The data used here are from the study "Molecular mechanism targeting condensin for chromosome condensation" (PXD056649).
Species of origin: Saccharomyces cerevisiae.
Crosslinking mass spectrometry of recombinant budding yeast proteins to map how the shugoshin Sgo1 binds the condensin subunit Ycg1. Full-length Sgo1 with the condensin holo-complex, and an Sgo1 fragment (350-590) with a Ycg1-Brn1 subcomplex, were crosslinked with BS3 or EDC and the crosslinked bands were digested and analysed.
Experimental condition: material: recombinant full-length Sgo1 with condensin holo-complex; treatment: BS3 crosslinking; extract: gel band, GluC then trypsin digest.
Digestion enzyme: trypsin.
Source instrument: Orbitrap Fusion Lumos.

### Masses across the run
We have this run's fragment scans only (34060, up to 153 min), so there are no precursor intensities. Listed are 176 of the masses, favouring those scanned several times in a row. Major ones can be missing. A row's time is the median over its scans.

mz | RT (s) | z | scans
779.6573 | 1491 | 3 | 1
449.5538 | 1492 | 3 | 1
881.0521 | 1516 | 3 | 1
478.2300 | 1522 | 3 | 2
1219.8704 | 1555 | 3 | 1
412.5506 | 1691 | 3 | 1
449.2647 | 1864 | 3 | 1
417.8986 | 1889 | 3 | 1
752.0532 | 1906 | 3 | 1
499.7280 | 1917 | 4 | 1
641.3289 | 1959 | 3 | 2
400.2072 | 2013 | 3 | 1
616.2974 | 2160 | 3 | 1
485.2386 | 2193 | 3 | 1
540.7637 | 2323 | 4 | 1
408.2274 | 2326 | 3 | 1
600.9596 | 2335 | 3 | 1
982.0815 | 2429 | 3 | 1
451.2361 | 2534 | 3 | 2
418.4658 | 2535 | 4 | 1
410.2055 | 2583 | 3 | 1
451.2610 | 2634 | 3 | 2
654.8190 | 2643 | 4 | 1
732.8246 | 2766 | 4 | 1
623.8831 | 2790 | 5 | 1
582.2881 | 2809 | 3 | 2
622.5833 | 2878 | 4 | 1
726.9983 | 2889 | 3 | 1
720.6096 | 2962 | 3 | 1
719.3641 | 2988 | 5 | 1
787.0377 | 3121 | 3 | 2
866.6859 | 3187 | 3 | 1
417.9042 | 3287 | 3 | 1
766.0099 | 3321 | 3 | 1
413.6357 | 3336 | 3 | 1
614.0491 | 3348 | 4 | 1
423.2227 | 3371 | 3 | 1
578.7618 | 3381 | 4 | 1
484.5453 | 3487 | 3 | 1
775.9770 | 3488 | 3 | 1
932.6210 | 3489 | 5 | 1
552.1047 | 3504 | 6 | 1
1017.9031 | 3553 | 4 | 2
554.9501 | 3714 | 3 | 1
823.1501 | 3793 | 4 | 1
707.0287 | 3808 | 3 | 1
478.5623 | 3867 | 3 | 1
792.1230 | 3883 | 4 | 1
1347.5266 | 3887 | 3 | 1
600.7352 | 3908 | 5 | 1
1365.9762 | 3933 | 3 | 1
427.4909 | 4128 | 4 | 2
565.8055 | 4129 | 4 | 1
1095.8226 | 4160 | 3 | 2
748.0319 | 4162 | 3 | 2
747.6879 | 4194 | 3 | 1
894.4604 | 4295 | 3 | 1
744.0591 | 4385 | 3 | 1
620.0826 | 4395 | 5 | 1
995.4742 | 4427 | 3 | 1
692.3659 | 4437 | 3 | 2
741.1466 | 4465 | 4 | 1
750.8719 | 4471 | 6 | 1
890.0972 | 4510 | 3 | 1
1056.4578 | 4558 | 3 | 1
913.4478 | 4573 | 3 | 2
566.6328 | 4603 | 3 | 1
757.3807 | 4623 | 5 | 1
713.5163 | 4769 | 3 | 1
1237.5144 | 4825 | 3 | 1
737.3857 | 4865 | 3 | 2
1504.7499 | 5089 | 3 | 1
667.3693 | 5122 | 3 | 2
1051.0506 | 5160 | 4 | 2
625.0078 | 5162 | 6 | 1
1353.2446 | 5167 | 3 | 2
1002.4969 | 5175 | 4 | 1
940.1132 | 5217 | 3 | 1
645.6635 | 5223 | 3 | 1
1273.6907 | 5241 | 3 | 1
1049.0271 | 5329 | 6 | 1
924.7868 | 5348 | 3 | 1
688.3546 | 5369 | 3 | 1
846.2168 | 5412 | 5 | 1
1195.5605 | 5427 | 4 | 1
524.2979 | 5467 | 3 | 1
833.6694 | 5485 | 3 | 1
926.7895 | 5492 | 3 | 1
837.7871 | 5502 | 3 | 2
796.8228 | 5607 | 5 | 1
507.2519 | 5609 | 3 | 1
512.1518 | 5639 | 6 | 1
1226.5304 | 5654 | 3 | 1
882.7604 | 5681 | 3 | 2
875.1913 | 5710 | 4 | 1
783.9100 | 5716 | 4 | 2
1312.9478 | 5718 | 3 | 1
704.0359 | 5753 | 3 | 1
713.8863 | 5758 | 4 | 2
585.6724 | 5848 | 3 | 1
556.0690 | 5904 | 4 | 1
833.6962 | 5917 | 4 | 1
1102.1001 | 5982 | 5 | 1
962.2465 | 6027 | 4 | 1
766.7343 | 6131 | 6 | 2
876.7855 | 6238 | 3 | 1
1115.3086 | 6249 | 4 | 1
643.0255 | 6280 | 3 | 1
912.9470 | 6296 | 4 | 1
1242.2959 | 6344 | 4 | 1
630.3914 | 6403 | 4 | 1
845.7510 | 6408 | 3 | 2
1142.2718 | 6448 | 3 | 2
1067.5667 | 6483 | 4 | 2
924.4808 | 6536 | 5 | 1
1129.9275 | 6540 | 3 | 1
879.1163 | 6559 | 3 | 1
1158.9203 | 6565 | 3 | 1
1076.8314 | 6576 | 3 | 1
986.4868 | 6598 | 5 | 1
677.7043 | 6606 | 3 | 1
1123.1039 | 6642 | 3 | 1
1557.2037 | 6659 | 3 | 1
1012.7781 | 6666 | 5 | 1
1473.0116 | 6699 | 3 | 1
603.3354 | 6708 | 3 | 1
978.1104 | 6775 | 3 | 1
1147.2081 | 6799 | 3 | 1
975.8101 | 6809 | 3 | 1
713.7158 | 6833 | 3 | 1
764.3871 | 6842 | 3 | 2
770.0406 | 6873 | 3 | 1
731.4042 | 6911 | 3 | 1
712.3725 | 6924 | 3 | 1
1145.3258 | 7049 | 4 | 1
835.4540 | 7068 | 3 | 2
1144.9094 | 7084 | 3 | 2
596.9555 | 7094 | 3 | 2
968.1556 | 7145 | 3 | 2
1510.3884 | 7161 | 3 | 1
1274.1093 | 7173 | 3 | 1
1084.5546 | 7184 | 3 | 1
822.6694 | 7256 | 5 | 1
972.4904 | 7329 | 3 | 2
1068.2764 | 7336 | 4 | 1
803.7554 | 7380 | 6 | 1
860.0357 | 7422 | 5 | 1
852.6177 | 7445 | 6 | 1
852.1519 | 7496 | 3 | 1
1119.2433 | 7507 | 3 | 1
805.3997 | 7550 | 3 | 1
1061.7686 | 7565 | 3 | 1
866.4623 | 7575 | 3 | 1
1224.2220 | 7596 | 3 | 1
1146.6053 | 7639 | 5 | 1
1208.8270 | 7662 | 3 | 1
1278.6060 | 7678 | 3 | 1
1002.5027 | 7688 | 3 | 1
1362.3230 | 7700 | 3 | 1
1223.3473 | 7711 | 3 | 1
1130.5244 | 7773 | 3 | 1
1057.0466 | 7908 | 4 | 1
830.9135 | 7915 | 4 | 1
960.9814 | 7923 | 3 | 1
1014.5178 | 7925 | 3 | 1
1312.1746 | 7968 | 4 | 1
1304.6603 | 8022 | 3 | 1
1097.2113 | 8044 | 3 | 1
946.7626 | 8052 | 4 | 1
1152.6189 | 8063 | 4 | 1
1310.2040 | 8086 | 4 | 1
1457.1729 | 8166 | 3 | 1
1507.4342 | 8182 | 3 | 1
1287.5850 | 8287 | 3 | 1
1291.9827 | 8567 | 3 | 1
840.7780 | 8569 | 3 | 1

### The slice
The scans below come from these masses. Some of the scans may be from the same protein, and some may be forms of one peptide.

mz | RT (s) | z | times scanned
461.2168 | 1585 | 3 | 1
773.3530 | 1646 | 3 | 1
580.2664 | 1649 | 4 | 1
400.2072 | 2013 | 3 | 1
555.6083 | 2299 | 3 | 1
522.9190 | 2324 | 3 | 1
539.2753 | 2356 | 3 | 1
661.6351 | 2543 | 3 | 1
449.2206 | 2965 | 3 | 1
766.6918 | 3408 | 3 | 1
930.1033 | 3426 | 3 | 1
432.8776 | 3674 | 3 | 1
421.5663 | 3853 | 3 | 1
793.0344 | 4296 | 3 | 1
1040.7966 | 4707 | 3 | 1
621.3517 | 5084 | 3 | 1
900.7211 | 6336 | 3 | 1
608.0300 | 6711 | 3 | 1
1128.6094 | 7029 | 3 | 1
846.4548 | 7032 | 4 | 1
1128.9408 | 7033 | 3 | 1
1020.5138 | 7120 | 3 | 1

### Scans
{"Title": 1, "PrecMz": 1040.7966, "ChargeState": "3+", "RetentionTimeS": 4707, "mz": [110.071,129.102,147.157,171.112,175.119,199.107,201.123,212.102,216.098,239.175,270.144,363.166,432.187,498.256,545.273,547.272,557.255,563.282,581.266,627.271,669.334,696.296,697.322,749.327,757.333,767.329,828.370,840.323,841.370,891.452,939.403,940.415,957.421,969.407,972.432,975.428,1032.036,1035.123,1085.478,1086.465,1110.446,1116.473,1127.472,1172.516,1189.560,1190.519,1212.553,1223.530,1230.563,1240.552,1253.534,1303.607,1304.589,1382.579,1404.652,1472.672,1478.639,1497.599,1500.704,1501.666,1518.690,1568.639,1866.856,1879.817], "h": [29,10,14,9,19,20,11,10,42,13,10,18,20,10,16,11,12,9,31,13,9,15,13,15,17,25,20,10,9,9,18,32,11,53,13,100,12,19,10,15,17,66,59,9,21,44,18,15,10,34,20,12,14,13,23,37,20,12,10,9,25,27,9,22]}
Leading candidate: TPNYNAFSLEATSHN[Deamidated]PADNANELGSQSNR, 0.55; or TPNYN[Deamidated]AFSLEATSHNPADNANELGSQSNR, 0.05; or other, 0.40
These differ only in where the modification sits.
Annotation under the best match:
Imm-H	110.071
a2	171.112
y1	175.119
b2	199.107
b18-H2O²⁺	957.421
prec-NH3³⁺	1035.123
y11-NH3	1172.516
y11	1189.560
y23²⁺	1230.563
y12	1304.589
y26²⁺	1404.652
y14	1472.672
y28-NH3²⁺	1501.666

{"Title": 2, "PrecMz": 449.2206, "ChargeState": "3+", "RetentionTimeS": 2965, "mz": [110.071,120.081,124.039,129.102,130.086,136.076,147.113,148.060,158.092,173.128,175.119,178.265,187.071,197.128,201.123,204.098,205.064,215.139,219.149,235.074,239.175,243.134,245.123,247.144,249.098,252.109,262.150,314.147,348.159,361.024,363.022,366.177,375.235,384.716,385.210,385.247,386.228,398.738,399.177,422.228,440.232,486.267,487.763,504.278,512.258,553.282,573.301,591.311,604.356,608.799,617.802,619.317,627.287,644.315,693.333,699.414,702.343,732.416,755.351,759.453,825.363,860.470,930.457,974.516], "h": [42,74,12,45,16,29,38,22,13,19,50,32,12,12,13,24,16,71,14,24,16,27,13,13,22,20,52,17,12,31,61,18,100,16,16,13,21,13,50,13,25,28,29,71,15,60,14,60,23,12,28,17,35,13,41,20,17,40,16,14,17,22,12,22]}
Leading candidate: FNHIDQSEISR, 0.99
Annotation:
Imm-H	110.071
Imm-F	120.081
y1-NH3	158.092
y1	175.119
y2-NH3	245.123
y2	262.150
b5²⁺	314.147
internal HID	366.177
y3	375.235
b3	399.177
y4-H2O	486.267
y4	504.278
b4	512.258
y5-H2O	573.301
y5	591.311
b5	627.287
y6-NH3	702.343
b6	755.351
y8-NH3	930.457

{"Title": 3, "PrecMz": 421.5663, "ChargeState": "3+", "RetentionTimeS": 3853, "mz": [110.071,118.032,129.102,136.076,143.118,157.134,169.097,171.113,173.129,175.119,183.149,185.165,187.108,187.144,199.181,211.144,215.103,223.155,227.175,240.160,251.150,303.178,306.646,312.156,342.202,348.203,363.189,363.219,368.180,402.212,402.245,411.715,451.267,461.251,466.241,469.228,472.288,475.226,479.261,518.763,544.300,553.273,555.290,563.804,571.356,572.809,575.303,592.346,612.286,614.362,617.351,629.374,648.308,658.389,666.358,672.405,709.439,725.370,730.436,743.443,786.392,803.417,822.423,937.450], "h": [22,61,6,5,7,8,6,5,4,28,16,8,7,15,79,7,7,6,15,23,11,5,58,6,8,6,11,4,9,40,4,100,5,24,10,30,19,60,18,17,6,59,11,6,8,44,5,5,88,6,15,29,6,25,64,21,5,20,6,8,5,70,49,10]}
Leading candidate: LIVDPLHGQDR, 0.99
Annotation:
Imm-H	110.071
y1	175.119
internal PL-CO	183.149
internal VD-CO	187.108
a2	199.181
internal PL	211.144
internal VD	215.103
internal LH-CO	223.155
b2	227.175
internal LH	251.150
y5²⁺	306.646
internal VDP	312.156
internal PLH	348.203
y6²⁺	363.189
y7²⁺	411.715
y8²⁺	469.228
y4	475.226
y9²⁺	518.763
y10²⁺	575.303
y5	612.286
internal PLHGQD	648.308
y6	725.370
y7	822.423
y8	937.450

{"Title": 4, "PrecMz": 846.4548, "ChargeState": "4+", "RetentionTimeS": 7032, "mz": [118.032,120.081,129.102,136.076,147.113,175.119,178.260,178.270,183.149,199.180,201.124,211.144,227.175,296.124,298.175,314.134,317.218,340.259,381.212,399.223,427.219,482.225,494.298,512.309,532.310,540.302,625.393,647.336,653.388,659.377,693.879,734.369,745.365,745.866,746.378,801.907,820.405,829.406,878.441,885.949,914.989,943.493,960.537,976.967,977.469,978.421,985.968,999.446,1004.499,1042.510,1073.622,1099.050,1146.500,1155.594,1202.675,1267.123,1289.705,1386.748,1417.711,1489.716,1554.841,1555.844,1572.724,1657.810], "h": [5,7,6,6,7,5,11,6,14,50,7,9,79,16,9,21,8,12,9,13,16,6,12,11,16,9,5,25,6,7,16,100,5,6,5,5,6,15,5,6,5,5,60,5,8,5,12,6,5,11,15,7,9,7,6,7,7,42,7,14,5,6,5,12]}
Leading candidate: IIIPISTIFTDEKNDQPAPSEILISDSQGLK, 0.90
Annotation:
Imm-F	120.081
y1-H2O	129.102
y1	147.113
internal IP-CO	183.149
a2	199.180
internal IS	201.124
internal IP	211.144
b2	227.175
internal PSE-H2O	296.124
internal PIS	298.175
internal PSE	314.134
y3	317.218
b3	340.259
internal PIST	399.223
internal PSEI	427.219
internal PAPSE	482.225
internal PISTI	512.309
y5	532.310
internal PSEIL	540.302
y6	647.336
internal PSEILI	653.388
internal PISTIF	659.377
y13²⁺	693.879
y7	734.369
b16²⁺	914.989
y9	960.537
y10	1073.622
b21²⁺	1155.594
y12	1289.705
y13	1386.748
y15	1554.841
y15 iso1	1555.844

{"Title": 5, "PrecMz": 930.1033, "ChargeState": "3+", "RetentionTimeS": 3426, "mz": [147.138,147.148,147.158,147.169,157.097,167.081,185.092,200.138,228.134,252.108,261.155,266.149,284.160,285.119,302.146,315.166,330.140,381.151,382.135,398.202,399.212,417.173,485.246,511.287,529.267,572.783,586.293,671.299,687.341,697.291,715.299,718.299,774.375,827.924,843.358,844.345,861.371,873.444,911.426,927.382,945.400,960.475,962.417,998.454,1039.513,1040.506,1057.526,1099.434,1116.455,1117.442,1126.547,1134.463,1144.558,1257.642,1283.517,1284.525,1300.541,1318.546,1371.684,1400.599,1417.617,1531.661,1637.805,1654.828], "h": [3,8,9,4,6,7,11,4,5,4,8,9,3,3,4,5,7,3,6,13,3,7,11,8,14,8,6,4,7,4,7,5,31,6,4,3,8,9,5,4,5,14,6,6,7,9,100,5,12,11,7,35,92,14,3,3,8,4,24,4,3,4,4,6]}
Leading candidate: TGGNSGGTTQTGDPSVNISPSVSTTSHNK, 0.99
Annotation:
internal PS-CO	157.097
internal PS-H2O	167.081
internal PS	185.092
internal NI-CO	200.138
internal NI	228.134
internal HN	252.108
y2	261.155
internal PSV-H2O	266.149
internal PSV	284.160
a4	302.146
internal NIS	315.166
b4	330.140
internal PSVN	398.202
b5	417.173
y4	485.246
internal PSVNI	511.287
y10²⁺	529.267
y11²⁺	572.783
y5	586.293
y6	687.341
b9-H2O	715.299
y7	774.375
y16²⁺	827.924
b10-H2O	843.358
b10-NH3	844.345
b10	861.371
y8	873.444
y9	960.475
b11	962.417
y10-H2O	1039.513
y10-NH3	1040.506
y10	1057.526
b13-H2O	1116.455
b13-NH3	1117.442
y11-H2O	1126.547
b13	1134.463
y11	1144.558
y12	1257.642
b15-H2O	1300.541
b15	1318.546
y13	1371.684
b16-NH3	1400.599
b16	1417.617
b17	1531.661
y16-NH3	1637.805
y16	1654.828

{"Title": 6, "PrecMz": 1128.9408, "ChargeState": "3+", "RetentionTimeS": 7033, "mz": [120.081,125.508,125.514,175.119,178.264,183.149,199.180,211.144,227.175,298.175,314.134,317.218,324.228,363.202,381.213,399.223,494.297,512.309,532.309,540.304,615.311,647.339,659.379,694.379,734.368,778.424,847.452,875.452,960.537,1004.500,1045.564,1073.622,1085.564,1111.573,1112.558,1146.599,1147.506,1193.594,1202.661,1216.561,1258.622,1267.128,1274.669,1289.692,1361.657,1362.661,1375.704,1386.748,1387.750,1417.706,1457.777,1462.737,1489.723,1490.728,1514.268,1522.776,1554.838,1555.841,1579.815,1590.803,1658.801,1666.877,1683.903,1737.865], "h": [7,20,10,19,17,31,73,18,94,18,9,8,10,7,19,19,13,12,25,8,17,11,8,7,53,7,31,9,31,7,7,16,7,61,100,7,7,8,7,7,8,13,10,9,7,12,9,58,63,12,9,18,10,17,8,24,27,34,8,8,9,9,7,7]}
Leading candidate: IIIPISTIFTDEKN[Deamidated]DQPAPSEILISDSQGLK isolated at M+1, 0.70; or IIIPISTIFTDEKNDQ[Deamidated]PAPSEILISDSQGLK isolated at M+1, 0.15; or other, 0.15
Annotation under the best match:
Imm-F	120.081
internal IP-CO	183.149
a2	199.180
internal IP	211.144
b2	227.175
internal PIS	298.175
internal PSE	314.134
y3	317.218
internal IIP	324.228
internal PIST	399.223
internal PISTI	512.309
y5	532.309
internal PSEIL	540.304
y6	647.339
internal PISTIF	659.379
y7	734.368
y8	847.452
y9	960.537
y10	1073.622
y20²⁺	1085.564
y22²⁺	1193.594
y11	1202.661
y23-NH3²⁺	1258.622
y23²⁺	1267.128
y12	1289.692
y13	1386.748
y13 iso1	1387.750
y26²⁺	1417.706
y14	1457.777
y28-NH3²⁺	1514.268
y28²⁺	1522.776
y15	1554.838
y15 iso1	1555.841
b15-H2O	1683.903

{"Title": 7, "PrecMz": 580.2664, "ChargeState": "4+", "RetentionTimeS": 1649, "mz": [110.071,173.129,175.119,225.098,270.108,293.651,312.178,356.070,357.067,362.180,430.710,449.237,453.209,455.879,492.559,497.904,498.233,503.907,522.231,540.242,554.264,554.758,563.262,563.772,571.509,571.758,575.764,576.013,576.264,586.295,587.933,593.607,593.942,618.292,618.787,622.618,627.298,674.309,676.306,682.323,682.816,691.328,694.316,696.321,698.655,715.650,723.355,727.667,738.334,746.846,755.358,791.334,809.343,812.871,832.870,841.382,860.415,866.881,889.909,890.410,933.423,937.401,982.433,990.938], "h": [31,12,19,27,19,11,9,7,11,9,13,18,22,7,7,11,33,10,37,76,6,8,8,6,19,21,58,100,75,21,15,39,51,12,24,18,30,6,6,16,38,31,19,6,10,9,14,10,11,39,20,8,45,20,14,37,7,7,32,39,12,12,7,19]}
Leading candidate: HSLDSPGDQQQQHHHHHHR, 0.99
Annotation:
Imm-H	110.071
y1	175.119
b2	225.098
internal PGD	270.108
y4²⁺	293.651
y2	312.178
y5²⁺	362.180
y6²⁺	430.710
y3	449.237
b4	453.209
y11³⁺	503.907
b5-H2O	522.231
b5	540.242
y8-NH3²⁺	554.758
prec-H2O⁴⁺	575.764
prec-NH3⁴⁺	576.013
prec-NH3⁴⁺ iso1	576.264
y4	586.295
y14³⁺	593.607
y14³⁺ iso1	593.942
y9-NH3²⁺	618.787
y15³⁺	622.618
y9²⁺	627.298
b7-H2O	676.306
y10-NH3²⁺	682.816
y10²⁺	691.328
b7	694.316
y17³⁺	698.655
y5	723.355
y18³⁺	727.667
y11-NH3²⁺	746.846
y11²⁺	755.358
b8-H2O	791.334
b8	809.343
y12²⁺	812.871
y13-NH3²⁺	832.870
y13²⁺	841.382
y6	860.415
b15²⁺	866.881
y14²⁺	889.909
y14²⁺ iso1	890.410
y15²⁺	933.423
b9	937.401
y16-NH3²⁺	982.433
y16²⁺	990.938

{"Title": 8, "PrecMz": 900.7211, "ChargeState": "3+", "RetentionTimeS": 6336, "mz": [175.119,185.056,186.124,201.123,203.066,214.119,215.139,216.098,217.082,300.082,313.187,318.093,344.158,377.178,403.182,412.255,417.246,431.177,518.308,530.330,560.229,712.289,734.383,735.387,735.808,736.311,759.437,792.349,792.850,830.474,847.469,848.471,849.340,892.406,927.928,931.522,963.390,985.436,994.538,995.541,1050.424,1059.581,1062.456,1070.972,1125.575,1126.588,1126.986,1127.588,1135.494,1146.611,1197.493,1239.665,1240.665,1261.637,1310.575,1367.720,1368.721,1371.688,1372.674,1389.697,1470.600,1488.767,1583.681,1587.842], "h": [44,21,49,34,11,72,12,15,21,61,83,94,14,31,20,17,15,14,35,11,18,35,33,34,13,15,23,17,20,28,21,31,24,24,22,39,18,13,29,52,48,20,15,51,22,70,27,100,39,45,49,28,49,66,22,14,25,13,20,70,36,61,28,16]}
Leading candidate: DSDIEGNDASILC[Carbamidomethyl]LFSNHGYDSDR, 0.99
Annotation:
y1	175.119
b2-H2O	185.056
b2	203.066
b3-H2O	300.082
b3	318.093
y3	377.178
a4	403.182
b4	431.177
y6	712.289
y12²⁺	735.808
y12²⁺ iso1	736.311
y13²⁺	792.349
y13²⁺ iso1	792.850
y7	849.340
y15²⁺	892.406
y16²⁺	927.928
y8	963.390
y17²⁺	985.436
y9	1050.424
y19-NH3²⁺	1062.456
y19²⁺	1070.972
y20-NH3²⁺	1126.986
y20²⁺	1135.494
y10	1197.493
y11	1310.575
y12	1470.600
y13	1583.681

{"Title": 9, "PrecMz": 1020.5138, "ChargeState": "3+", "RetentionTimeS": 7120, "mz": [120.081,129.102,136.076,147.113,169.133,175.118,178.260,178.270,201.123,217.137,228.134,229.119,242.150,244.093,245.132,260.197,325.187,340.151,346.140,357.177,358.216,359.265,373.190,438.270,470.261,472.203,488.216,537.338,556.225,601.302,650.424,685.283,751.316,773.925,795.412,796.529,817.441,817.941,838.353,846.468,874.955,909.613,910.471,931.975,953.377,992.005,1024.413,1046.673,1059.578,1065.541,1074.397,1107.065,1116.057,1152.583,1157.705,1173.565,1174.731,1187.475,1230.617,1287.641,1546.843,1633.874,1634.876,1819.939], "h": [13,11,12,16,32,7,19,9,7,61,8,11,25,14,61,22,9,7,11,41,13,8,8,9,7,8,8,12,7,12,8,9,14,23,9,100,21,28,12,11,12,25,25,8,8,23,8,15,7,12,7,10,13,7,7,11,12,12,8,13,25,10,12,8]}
Leading candidate: LMLQDLDTFYADSPC[Carbamidomethyl]DQHLPLNLVIK, 0.99
Annotation:
Imm-F	120.081
y1-H2O	129.102
Imm-Y	136.076
y1	147.113
internal DL-CO	201.123
a2	217.137
internal LN	228.134
internal DL	229.119
internal LQ	242.150
internal QD	244.093
b2	245.132
y2	260.197
internal PLN	325.187
internal LQD	357.177
b3	358.216
y3	359.265
internal MLQ	373.190
internal LPLN	438.270
internal LQDL	470.261
internal QDLD	472.203
internal MLQD	488.216
internal PLNLV	537.338
b5	601.302
internal PLNLVI	650.424
internal PC[Carbamidomethyl]DQHL	751.316
y13²⁺	773.925
y7	796.529
y14²⁺	817.441
y14²⁺ iso1	817.941
y15²⁺	874.955
y8	909.613
y16²⁺	910.471
y17²⁺	992.005
y9	1046.673
y18²⁺	1065.541
y19-H2O²⁺	1107.065
y19²⁺	1116.057
y10-NH3	1157.705
y20²⁺	1173.565
y10	1174.731
y22²⁺	1287.641
y13	1546.843
y14	1633.874
y14 iso1	1634.876
y16	1819.939

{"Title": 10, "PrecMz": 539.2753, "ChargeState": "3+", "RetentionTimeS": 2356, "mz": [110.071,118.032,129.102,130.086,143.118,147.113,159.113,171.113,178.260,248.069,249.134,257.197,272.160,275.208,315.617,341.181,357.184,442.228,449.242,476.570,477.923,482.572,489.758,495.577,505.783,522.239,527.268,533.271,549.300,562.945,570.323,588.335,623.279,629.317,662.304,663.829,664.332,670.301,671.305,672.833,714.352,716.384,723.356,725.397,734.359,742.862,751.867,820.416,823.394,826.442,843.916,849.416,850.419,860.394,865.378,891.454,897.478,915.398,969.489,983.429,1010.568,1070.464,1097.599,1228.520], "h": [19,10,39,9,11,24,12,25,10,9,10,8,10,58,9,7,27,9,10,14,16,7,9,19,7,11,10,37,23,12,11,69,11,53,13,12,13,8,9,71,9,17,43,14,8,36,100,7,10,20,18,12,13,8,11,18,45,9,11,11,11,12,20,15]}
Leading candidate: LGTSC[Carbamidomethyl]SIATHPTDKK, 0.99
Annotation:
Imm-H	110.071
y1-H2O	129.102
y1-NH3	130.086
a2	143.118
y1	147.113
b2	171.113
internal SC[Carbamidomethyl]	248.069
y2-H2O	257.197
b3	272.160
y2	275.208
b4-H2O	341.181
internal PTDK	442.228
y8²⁺	449.242
y13³⁺	482.572
y9²⁺	505.783
prec-H2O³⁺	533.271
y10²⁺	549.300
y5-H2O	570.323
y5	588.335
y11²⁺	629.317
b13-H2O²⁺	662.304
y12-H2O²⁺	663.829
y12-H2O²⁺ iso1	664.332
b13²⁺	671.305
y12²⁺	672.833
y13-H2O²⁺	714.352
y13²⁺	723.356
y6	725.397
y14-H2O²⁺	742.862
y14²⁺	751.867
y7	826.442
y8	897.478
y9	1010.568
y10	1097.599

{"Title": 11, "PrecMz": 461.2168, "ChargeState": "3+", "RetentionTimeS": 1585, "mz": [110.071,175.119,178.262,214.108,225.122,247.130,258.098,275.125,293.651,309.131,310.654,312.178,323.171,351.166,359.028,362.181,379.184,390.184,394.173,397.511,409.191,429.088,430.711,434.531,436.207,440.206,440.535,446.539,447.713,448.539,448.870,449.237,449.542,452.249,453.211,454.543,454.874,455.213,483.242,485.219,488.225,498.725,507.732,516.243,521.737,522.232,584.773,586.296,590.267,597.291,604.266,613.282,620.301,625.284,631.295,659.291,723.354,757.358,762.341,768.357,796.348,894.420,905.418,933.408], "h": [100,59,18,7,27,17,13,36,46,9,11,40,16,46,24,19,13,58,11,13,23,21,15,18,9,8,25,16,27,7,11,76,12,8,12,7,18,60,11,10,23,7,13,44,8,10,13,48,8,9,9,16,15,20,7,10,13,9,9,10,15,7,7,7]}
Relative to scan 7, this peptide measures about 936.41 Da lighter. The peaks in common include that scan's y1, y2, y3, y4, y4²⁺, y5, y5²⁺ and y6²⁺.
Leading candidate: QQQHHHHHHR, 0.90
Annotation:
Imm-H	110.071
y1	175.119
y3²⁺	225.122
internal HH-CO	247.130
internal HH	275.125
y4²⁺	293.651
y2	312.178
y5²⁺	362.181
y6²⁺	430.711
y3	449.237
prec-H2O³⁺	455.213
y4	586.296
b9²⁺	604.266
y5	723.354

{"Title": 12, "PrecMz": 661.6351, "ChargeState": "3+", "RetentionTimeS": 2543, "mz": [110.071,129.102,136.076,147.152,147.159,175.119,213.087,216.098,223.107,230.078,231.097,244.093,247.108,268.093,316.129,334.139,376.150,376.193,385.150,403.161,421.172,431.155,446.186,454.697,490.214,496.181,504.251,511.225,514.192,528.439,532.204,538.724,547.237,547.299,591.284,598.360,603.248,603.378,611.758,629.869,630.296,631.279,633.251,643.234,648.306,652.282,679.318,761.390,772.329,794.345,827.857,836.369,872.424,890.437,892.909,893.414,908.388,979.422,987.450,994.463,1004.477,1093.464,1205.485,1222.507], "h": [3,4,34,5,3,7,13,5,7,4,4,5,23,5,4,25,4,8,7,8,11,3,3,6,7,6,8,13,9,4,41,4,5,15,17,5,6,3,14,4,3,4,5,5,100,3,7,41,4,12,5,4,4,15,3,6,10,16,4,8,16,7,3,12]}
Leading candidate: ATSHNPADNANELGSQSNR, 0.99
Annotation:
Imm-H	110.071
y1	175.119
internal SQ	216.098
internal DN	230.078
internal NE	244.093
y3	376.193
b9-NH3²⁺	446.186
b9²⁺	454.697
b10²⁺	490.214
y4	504.251
b5	511.225
b11-NH3²⁺	538.724
b11²⁺	547.237
y5	591.284
b12-NH3²⁺	603.248
b12²⁺	611.758
y6-H2O	630.296
y6-NH3	631.279
y6	648.306
b7	679.318
y7	761.390
b8	794.345
y8-H2O	872.424
y8	890.437
b9	908.388
b10	979.422
y9-NH3	987.450
y9	1004.477
b11	1093.464
b12-NH3	1205.485
b12	1222.507

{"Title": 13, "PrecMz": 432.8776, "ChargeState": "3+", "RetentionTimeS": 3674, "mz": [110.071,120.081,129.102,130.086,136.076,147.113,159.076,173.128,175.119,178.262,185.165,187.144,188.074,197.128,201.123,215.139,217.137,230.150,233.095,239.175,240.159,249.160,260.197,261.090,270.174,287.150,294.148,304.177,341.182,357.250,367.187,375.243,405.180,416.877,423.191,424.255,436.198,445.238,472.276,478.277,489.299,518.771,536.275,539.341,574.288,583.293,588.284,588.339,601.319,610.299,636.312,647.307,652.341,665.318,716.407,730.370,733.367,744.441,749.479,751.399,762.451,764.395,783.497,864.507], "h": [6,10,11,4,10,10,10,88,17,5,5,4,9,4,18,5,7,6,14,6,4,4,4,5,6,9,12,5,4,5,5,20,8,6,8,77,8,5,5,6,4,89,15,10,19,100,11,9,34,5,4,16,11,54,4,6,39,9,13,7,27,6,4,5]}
Leading candidate: MEFRPSLTC[Carbamidomethyl]R, 0.99
Annotation:
Imm-F	120.081
y1	175.119
a2	233.095
b2	261.090
y6²⁺	367.187
y3	436.198
y7²⁺	445.238
y8²⁺	518.771
y9-H2O²⁺	574.288
y9²⁺	583.293
y5	636.312
y6	733.367

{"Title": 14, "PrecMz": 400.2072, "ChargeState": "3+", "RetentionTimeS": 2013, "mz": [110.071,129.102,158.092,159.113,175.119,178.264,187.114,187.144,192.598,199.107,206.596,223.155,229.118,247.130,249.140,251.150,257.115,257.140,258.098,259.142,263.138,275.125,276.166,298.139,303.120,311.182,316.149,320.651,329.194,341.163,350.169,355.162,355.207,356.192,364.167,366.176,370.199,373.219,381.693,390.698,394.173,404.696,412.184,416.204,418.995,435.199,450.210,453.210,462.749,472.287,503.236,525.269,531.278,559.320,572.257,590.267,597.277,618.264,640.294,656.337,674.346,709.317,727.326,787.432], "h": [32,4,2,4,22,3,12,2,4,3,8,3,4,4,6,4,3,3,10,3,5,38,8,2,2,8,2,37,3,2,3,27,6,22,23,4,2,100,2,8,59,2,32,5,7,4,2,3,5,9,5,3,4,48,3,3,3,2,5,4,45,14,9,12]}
Leading candidate: HHHLDSVPTR, 0.99
Annotation:
Imm-H	110.071
y1-NH3	158.092
y1	175.119
y3²⁺	187.114
internal PT	199.107
b3²⁺	206.596
internal HL-CO	223.155
internal LD	229.118
a2	247.130
internal HL	251.150
b2-H2O	257.115
y2-NH3	259.142
b4²⁺	263.138
b2	275.125
y2	276.166
internal LDS-H2O	298.139
internal LDS	316.149
b5²⁺	320.651
b6-H2O²⁺	355.162
y3-H2O	355.207
y3-NH3	356.192
b6²⁺	364.167
internal HLD	366.176
y3	373.219
b3-H2O	394.173
b7-H2O²⁺	404.696
b3	412.184
internal HLDS	453.210
y8²⁺	462.749
y4	472.287
internal HHLD	503.236
b4	525.269
y9²⁺	531.278
y5	559.320
b5	640.294
y6-H2O	656.337
y6	674.346
b6-H2O	709.317
b6	727.326
y7	787.432

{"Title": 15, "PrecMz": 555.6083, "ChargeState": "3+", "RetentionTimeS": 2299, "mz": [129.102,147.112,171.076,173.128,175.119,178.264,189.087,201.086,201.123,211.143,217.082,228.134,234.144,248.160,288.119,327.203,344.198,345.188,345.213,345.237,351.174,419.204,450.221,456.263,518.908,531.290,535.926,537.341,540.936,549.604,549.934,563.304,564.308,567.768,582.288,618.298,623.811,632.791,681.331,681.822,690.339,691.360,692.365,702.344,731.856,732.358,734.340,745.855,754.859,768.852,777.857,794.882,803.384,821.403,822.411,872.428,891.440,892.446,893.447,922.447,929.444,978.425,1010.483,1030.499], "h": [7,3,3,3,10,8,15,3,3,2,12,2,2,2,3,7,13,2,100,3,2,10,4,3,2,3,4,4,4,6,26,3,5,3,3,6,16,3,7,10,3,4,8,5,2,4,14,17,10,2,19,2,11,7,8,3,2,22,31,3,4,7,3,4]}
Leading candidate: RFDAQTGSDREVQR, 0.99
Annotation:
y1	175.119
y5²⁺	344.198
b6-H2O²⁺	351.174
b3	419.204
y4	531.290
prec-H2O³⁺	549.604
prec-NH3³⁺	549.934
b10²⁺	567.768
b5	618.298
y11²⁺	623.811
y12²⁺	681.331
b12²⁺	681.822
b13²⁺	745.855
y13²⁺	754.859
y7-NH3	872.428
y8-NH3	929.444
b9	978.425
y9-NH3	1030.499

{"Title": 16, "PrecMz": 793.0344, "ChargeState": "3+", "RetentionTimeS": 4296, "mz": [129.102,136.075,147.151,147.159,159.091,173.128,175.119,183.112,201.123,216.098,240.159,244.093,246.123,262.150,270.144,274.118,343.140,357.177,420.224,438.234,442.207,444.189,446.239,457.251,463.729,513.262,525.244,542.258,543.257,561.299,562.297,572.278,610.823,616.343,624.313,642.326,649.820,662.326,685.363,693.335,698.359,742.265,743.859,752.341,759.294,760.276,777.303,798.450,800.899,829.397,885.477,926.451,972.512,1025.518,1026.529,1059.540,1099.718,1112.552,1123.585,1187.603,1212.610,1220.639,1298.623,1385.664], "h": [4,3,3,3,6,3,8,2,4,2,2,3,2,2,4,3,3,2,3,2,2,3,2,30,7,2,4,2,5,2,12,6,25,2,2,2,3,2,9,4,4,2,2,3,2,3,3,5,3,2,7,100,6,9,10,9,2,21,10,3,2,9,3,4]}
Leading candidate: DSNNSSATPASSAQSSSILDPANR, 0.90
Annotation:
y1	175.119
internal ATP	270.144
internal SATP	357.177
y4	457.251
internal PASSAQ	542.258
y5	572.278
y6	685.363
y15-NH3²⁺	743.859
b8-H2O	759.294
b8-NH3	760.276
b8	777.303
y7	798.450
y16²⁺	800.899
y8	885.477
y9	972.512
y10	1059.540
y11	1187.603

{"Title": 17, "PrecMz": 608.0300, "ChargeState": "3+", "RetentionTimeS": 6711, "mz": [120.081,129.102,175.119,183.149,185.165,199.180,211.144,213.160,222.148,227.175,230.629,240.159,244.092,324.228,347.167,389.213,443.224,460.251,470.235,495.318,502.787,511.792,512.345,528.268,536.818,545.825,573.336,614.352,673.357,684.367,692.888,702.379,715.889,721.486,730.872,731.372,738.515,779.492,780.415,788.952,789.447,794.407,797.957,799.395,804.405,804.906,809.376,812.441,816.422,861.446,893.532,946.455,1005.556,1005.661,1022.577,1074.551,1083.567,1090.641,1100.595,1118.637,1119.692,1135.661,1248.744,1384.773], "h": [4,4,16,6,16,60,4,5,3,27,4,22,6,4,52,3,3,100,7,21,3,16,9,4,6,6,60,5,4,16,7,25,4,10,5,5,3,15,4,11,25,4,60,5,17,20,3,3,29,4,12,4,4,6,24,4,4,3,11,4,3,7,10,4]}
Leading candidate: no peptide assigned

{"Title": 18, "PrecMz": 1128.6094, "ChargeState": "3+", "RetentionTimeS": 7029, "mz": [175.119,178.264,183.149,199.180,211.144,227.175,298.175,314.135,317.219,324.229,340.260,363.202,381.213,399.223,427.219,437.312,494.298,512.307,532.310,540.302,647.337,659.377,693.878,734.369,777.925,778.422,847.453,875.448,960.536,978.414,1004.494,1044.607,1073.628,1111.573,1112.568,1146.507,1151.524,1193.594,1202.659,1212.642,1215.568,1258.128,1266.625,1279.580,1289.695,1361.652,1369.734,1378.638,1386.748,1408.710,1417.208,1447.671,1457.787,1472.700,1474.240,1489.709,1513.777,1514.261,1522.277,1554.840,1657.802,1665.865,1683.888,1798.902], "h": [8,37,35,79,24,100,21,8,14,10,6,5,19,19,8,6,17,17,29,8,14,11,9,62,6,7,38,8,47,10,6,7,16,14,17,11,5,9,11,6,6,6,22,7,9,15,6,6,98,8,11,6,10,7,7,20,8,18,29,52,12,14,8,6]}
Leading candidate: IIIPISTIFTDEKNDQPAPSEILISDSQGLK isolated at M+1, 0.99
Annotation:
internal IP-CO	183.149
a2	199.180
internal IP	211.144
b2	227.175
internal PIS	298.175
internal PSE	314.135
y3	317.219
internal IIP	324.229
b3	340.260
internal PIST	399.223
internal PSEI	427.219
b4	437.312
internal PISTI	512.307
y5	532.310
internal PSEIL	540.302
y6	647.337
internal PISTIF	659.377
y13²⁺	693.878
y7	734.369
y15²⁺	777.925
y15²⁺ iso1	778.422
y8	847.453
y9	960.536
y10	1073.628
y11	1202.659
y23²⁺	1266.625
y12	1289.695
y13-NH3	1369.734
y13	1386.748
y26²⁺	1417.208
y14	1457.787
y28-NH3²⁺	1513.777
y28²⁺	1522.277
y15	1554.840
y16-NH3	1665.865
b15-NH3	1683.888

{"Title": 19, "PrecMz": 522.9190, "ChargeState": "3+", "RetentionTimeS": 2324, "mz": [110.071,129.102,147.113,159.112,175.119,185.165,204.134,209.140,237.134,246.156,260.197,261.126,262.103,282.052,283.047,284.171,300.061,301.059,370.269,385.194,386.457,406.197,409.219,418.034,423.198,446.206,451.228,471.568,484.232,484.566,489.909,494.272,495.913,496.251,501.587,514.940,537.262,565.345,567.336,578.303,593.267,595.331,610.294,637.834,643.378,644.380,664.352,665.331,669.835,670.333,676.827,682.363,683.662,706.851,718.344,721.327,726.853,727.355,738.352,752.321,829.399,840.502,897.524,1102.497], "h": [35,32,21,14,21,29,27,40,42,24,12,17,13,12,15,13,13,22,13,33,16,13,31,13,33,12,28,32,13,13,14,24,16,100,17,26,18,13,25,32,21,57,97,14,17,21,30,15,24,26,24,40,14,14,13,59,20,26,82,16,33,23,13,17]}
Leading candidate: NNRPISM[Oxidation]QNSYAR, 0.99
Annotation:
y1	175.119
y2	246.156
b3	385.194
b7-H2O²⁺	406.197
y3	409.219
y4	496.251
prec-CH4SO³⁺	501.587
a5	567.336
b5-NH3	578.303
y5-NH3	593.267
b5	595.331
y5	610.294
y11-CH4SO²⁺	637.834
b6-H2O	664.352
b6-NH3	665.331
y11²⁺	669.835
y11²⁺ iso1	670.333
b6	682.363
y12-NH3²⁺	718.344
y6-NH3	721.327
y12²⁺	726.853
y12²⁺ iso1	727.355
y6	738.352
b7	829.399

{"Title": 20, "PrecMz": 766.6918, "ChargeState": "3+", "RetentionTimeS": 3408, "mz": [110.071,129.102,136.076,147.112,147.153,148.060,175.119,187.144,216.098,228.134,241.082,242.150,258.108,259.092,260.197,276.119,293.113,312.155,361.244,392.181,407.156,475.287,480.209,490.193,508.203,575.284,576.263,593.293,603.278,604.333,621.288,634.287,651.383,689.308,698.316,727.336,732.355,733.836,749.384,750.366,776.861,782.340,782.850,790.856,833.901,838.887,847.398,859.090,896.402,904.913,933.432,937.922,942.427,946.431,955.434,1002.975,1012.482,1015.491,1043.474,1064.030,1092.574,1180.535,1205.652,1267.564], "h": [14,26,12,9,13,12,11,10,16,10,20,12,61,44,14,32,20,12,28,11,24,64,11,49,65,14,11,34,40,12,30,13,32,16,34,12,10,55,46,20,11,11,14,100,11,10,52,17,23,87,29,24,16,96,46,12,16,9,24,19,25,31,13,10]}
Leading candidate: DRTPQESQTHSQANLDTLQE, 0.99
Annotation:
Imm-H	110.071
y1	148.060
internal SQ	216.098
internal NL	228.134
internal LQ	242.150
y2-H2O	258.108
y2-NH3	259.092
y2	276.119
b11²⁺	634.287
b12-H2O²⁺	689.308
b12²⁺	698.316
b6	727.336
b13²⁺	733.836
b14-NH3²⁺	782.340
b14²⁺	790.856
b15-NH3²⁺	838.887
b15²⁺	847.398
b16-NH3²⁺	896.402
b16²⁺	904.913
b8	942.427
b17-H2O²⁺	946.431
b17²⁺	955.434
b18-H2O²⁺	1002.975
b9	1043.474
b10	1180.535
b11	1267.564

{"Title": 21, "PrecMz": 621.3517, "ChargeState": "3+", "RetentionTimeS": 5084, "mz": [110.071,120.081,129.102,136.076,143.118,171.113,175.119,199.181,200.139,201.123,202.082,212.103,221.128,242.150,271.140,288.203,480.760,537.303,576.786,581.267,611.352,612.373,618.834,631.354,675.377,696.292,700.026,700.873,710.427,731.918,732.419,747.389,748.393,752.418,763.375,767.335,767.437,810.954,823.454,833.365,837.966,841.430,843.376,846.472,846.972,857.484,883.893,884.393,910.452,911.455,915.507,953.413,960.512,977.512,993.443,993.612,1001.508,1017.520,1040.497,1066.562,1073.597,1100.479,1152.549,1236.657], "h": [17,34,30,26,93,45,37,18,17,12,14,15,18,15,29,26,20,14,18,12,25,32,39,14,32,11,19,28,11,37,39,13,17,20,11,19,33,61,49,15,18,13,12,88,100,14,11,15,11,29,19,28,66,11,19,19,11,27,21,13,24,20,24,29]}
Leading candidate: GIASALIYLHANNIVHR, 0.99
Annotation:
Imm-H	110.071
Imm-Y	136.076
a2	143.118
b2	171.113
y1	175.119
b3	242.150
y8²⁺	480.760
y9²⁺	537.303
y10²⁺	618.834
y11²⁺	675.377
y12²⁺	731.918
y12²⁺ iso1	732.419
y6	752.418
y13²⁺	767.437
y14²⁺	810.954
y7	823.454
y15-NH3²⁺	837.966
y15²⁺	846.472
y15²⁺ iso1	846.972
y8	960.512
y9	1073.597
y10	1236.657

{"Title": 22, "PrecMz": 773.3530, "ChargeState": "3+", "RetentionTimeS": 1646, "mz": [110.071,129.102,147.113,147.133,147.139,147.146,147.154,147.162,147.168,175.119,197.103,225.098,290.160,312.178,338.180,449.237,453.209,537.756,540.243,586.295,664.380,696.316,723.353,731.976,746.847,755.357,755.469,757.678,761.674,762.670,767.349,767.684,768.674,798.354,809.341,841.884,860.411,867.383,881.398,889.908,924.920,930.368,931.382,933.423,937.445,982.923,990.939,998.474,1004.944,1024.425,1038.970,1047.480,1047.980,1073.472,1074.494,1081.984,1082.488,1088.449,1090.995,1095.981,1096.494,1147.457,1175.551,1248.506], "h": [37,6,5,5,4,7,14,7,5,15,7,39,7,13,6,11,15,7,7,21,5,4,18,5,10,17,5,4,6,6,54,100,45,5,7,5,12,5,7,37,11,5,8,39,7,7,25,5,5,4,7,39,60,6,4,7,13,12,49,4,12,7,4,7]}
The same neutral mass as scan 7, in a different charge state and at about the same time. Shared peaks include that scan's y3, y4, y5, y6, y11²⁺, y14²⁺, y15²⁺ and y16²⁺.
Leading candidate: HSLDSPGDQQQQHHHHHHR, 0.99
Annotation:
Imm-H	110.071
y1	175.119
a2	197.103
b2	225.098
y2	312.178
b3	338.180
y3	449.237
b4	453.209
b5	540.243
y4	586.295
y5	723.353
y11-NH3²⁺	746.847
y11²⁺	755.357
prec-H2O³⁺	767.349
prec-NH3³⁺	767.684
b14²⁺	798.354
b8	809.341
y6	860.411
y14-NH3²⁺	881.398
y14²⁺	889.908
y15²⁺	933.423
y16²⁺	990.939
y17-NH3²⁺	1038.970
y17²⁺	1047.480
y17²⁺ iso1	1047.980
y18-H2O²⁺	1081.984
y18-NH3²⁺	1082.488
y18²⁺	1090.995

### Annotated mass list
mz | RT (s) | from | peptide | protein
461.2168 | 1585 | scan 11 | QQQHHHHHHR | JIP4
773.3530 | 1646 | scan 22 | HSLDSPGDQQQQHHHHHHR | JIP4
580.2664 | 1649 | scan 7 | HSLDSPGDQQQQHHHHHHR | JIP4
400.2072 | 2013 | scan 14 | HHHLDSVPTR | FAB1
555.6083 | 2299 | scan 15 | RFDAQTGSDREVQR | RPT3
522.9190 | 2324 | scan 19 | NNRPISM[Oxidation]QNSYAR | FAB1
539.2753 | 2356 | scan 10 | LGTSC[Carbamidomethyl]SIATHPTDKK | YNR066C
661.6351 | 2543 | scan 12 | ATSHNPADNANELGSQSNR | BAS1
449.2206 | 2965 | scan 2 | FNHIDQSEISR | BAS1
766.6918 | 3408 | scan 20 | DRTPQESQTHSQANLDTLQE | FAB1
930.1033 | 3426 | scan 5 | TGGNSGGTTQTGDPSVNISPSVSTTSHNK | FAB1
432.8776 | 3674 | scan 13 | MEFRPSLTC[Carbamidomethyl]R | BAS1
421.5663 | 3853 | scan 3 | LIVDPLHGQDR | YNR066C
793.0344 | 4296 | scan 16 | DSNNSSATPASSAQSSSILDPANR | FAB1
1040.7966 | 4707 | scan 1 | TPNYNAFSLEATSHN[Deamidated]PADNANELGSQSNR (uncertain) | BAS1, if the peptide is right
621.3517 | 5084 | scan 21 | GIASALIYLHANNIVHR | KIN1
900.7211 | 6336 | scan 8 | DSDIEGNDASILC[Carbamidomethyl]LFSNHGYDSDR | YNR066C
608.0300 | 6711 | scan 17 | unknown | -
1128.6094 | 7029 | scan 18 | IIIPISTIFTDEKNDQPAPSEILISDSQGLK isolated at M+1 | YNR066C
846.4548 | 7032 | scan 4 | IIIPISTIFTDEKNDQPAPSEILISDSQGLK | YNR066C
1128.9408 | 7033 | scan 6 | IIIPISTIFTDEKN[Deamidated]DQPAPSEILISDSQGLK isolated at M+1 (uncertain) | YNR066C
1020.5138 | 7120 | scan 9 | LMLQDLDTFYADSPC[Carbamidomethyl]DQHLPLNLVIK | FAB1

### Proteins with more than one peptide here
- Scans 2, 12 and 13: 3 peptides of Myb-like DNA-binding protein BAS1 (BAS1, P22035). These scans cover residues 198-207, 535-553 and 691-701 of its 811 residues. Scan 1 may belong here too.
- Scans 3, 4, 6, 8, 10 and 18: 4 peptides of Uncharacterized membrane glycoprotein YNR066C (YNR066C, P53752). These scans cover residues 79-89, 123-137, 196-219 and 310-340 of its 436 residues.
- Scans 5, 9, 14, 16, 19 and 20: 6 peptides of 1-phosphatidylinositol 3-phosphate 5-kinase FAB1 (FAB1, P34756). These scans cover residues 170-182, 432-441, 519-542, 1435-1460, 1906-1934 and 1961-1980 of its 2278 residues.
- Scans 7, 11 and 22: 2 peptides of Uncharacterized protein JIP4 (JIP4, Q03361). These scans cover residues 751-769 of its 876 residues.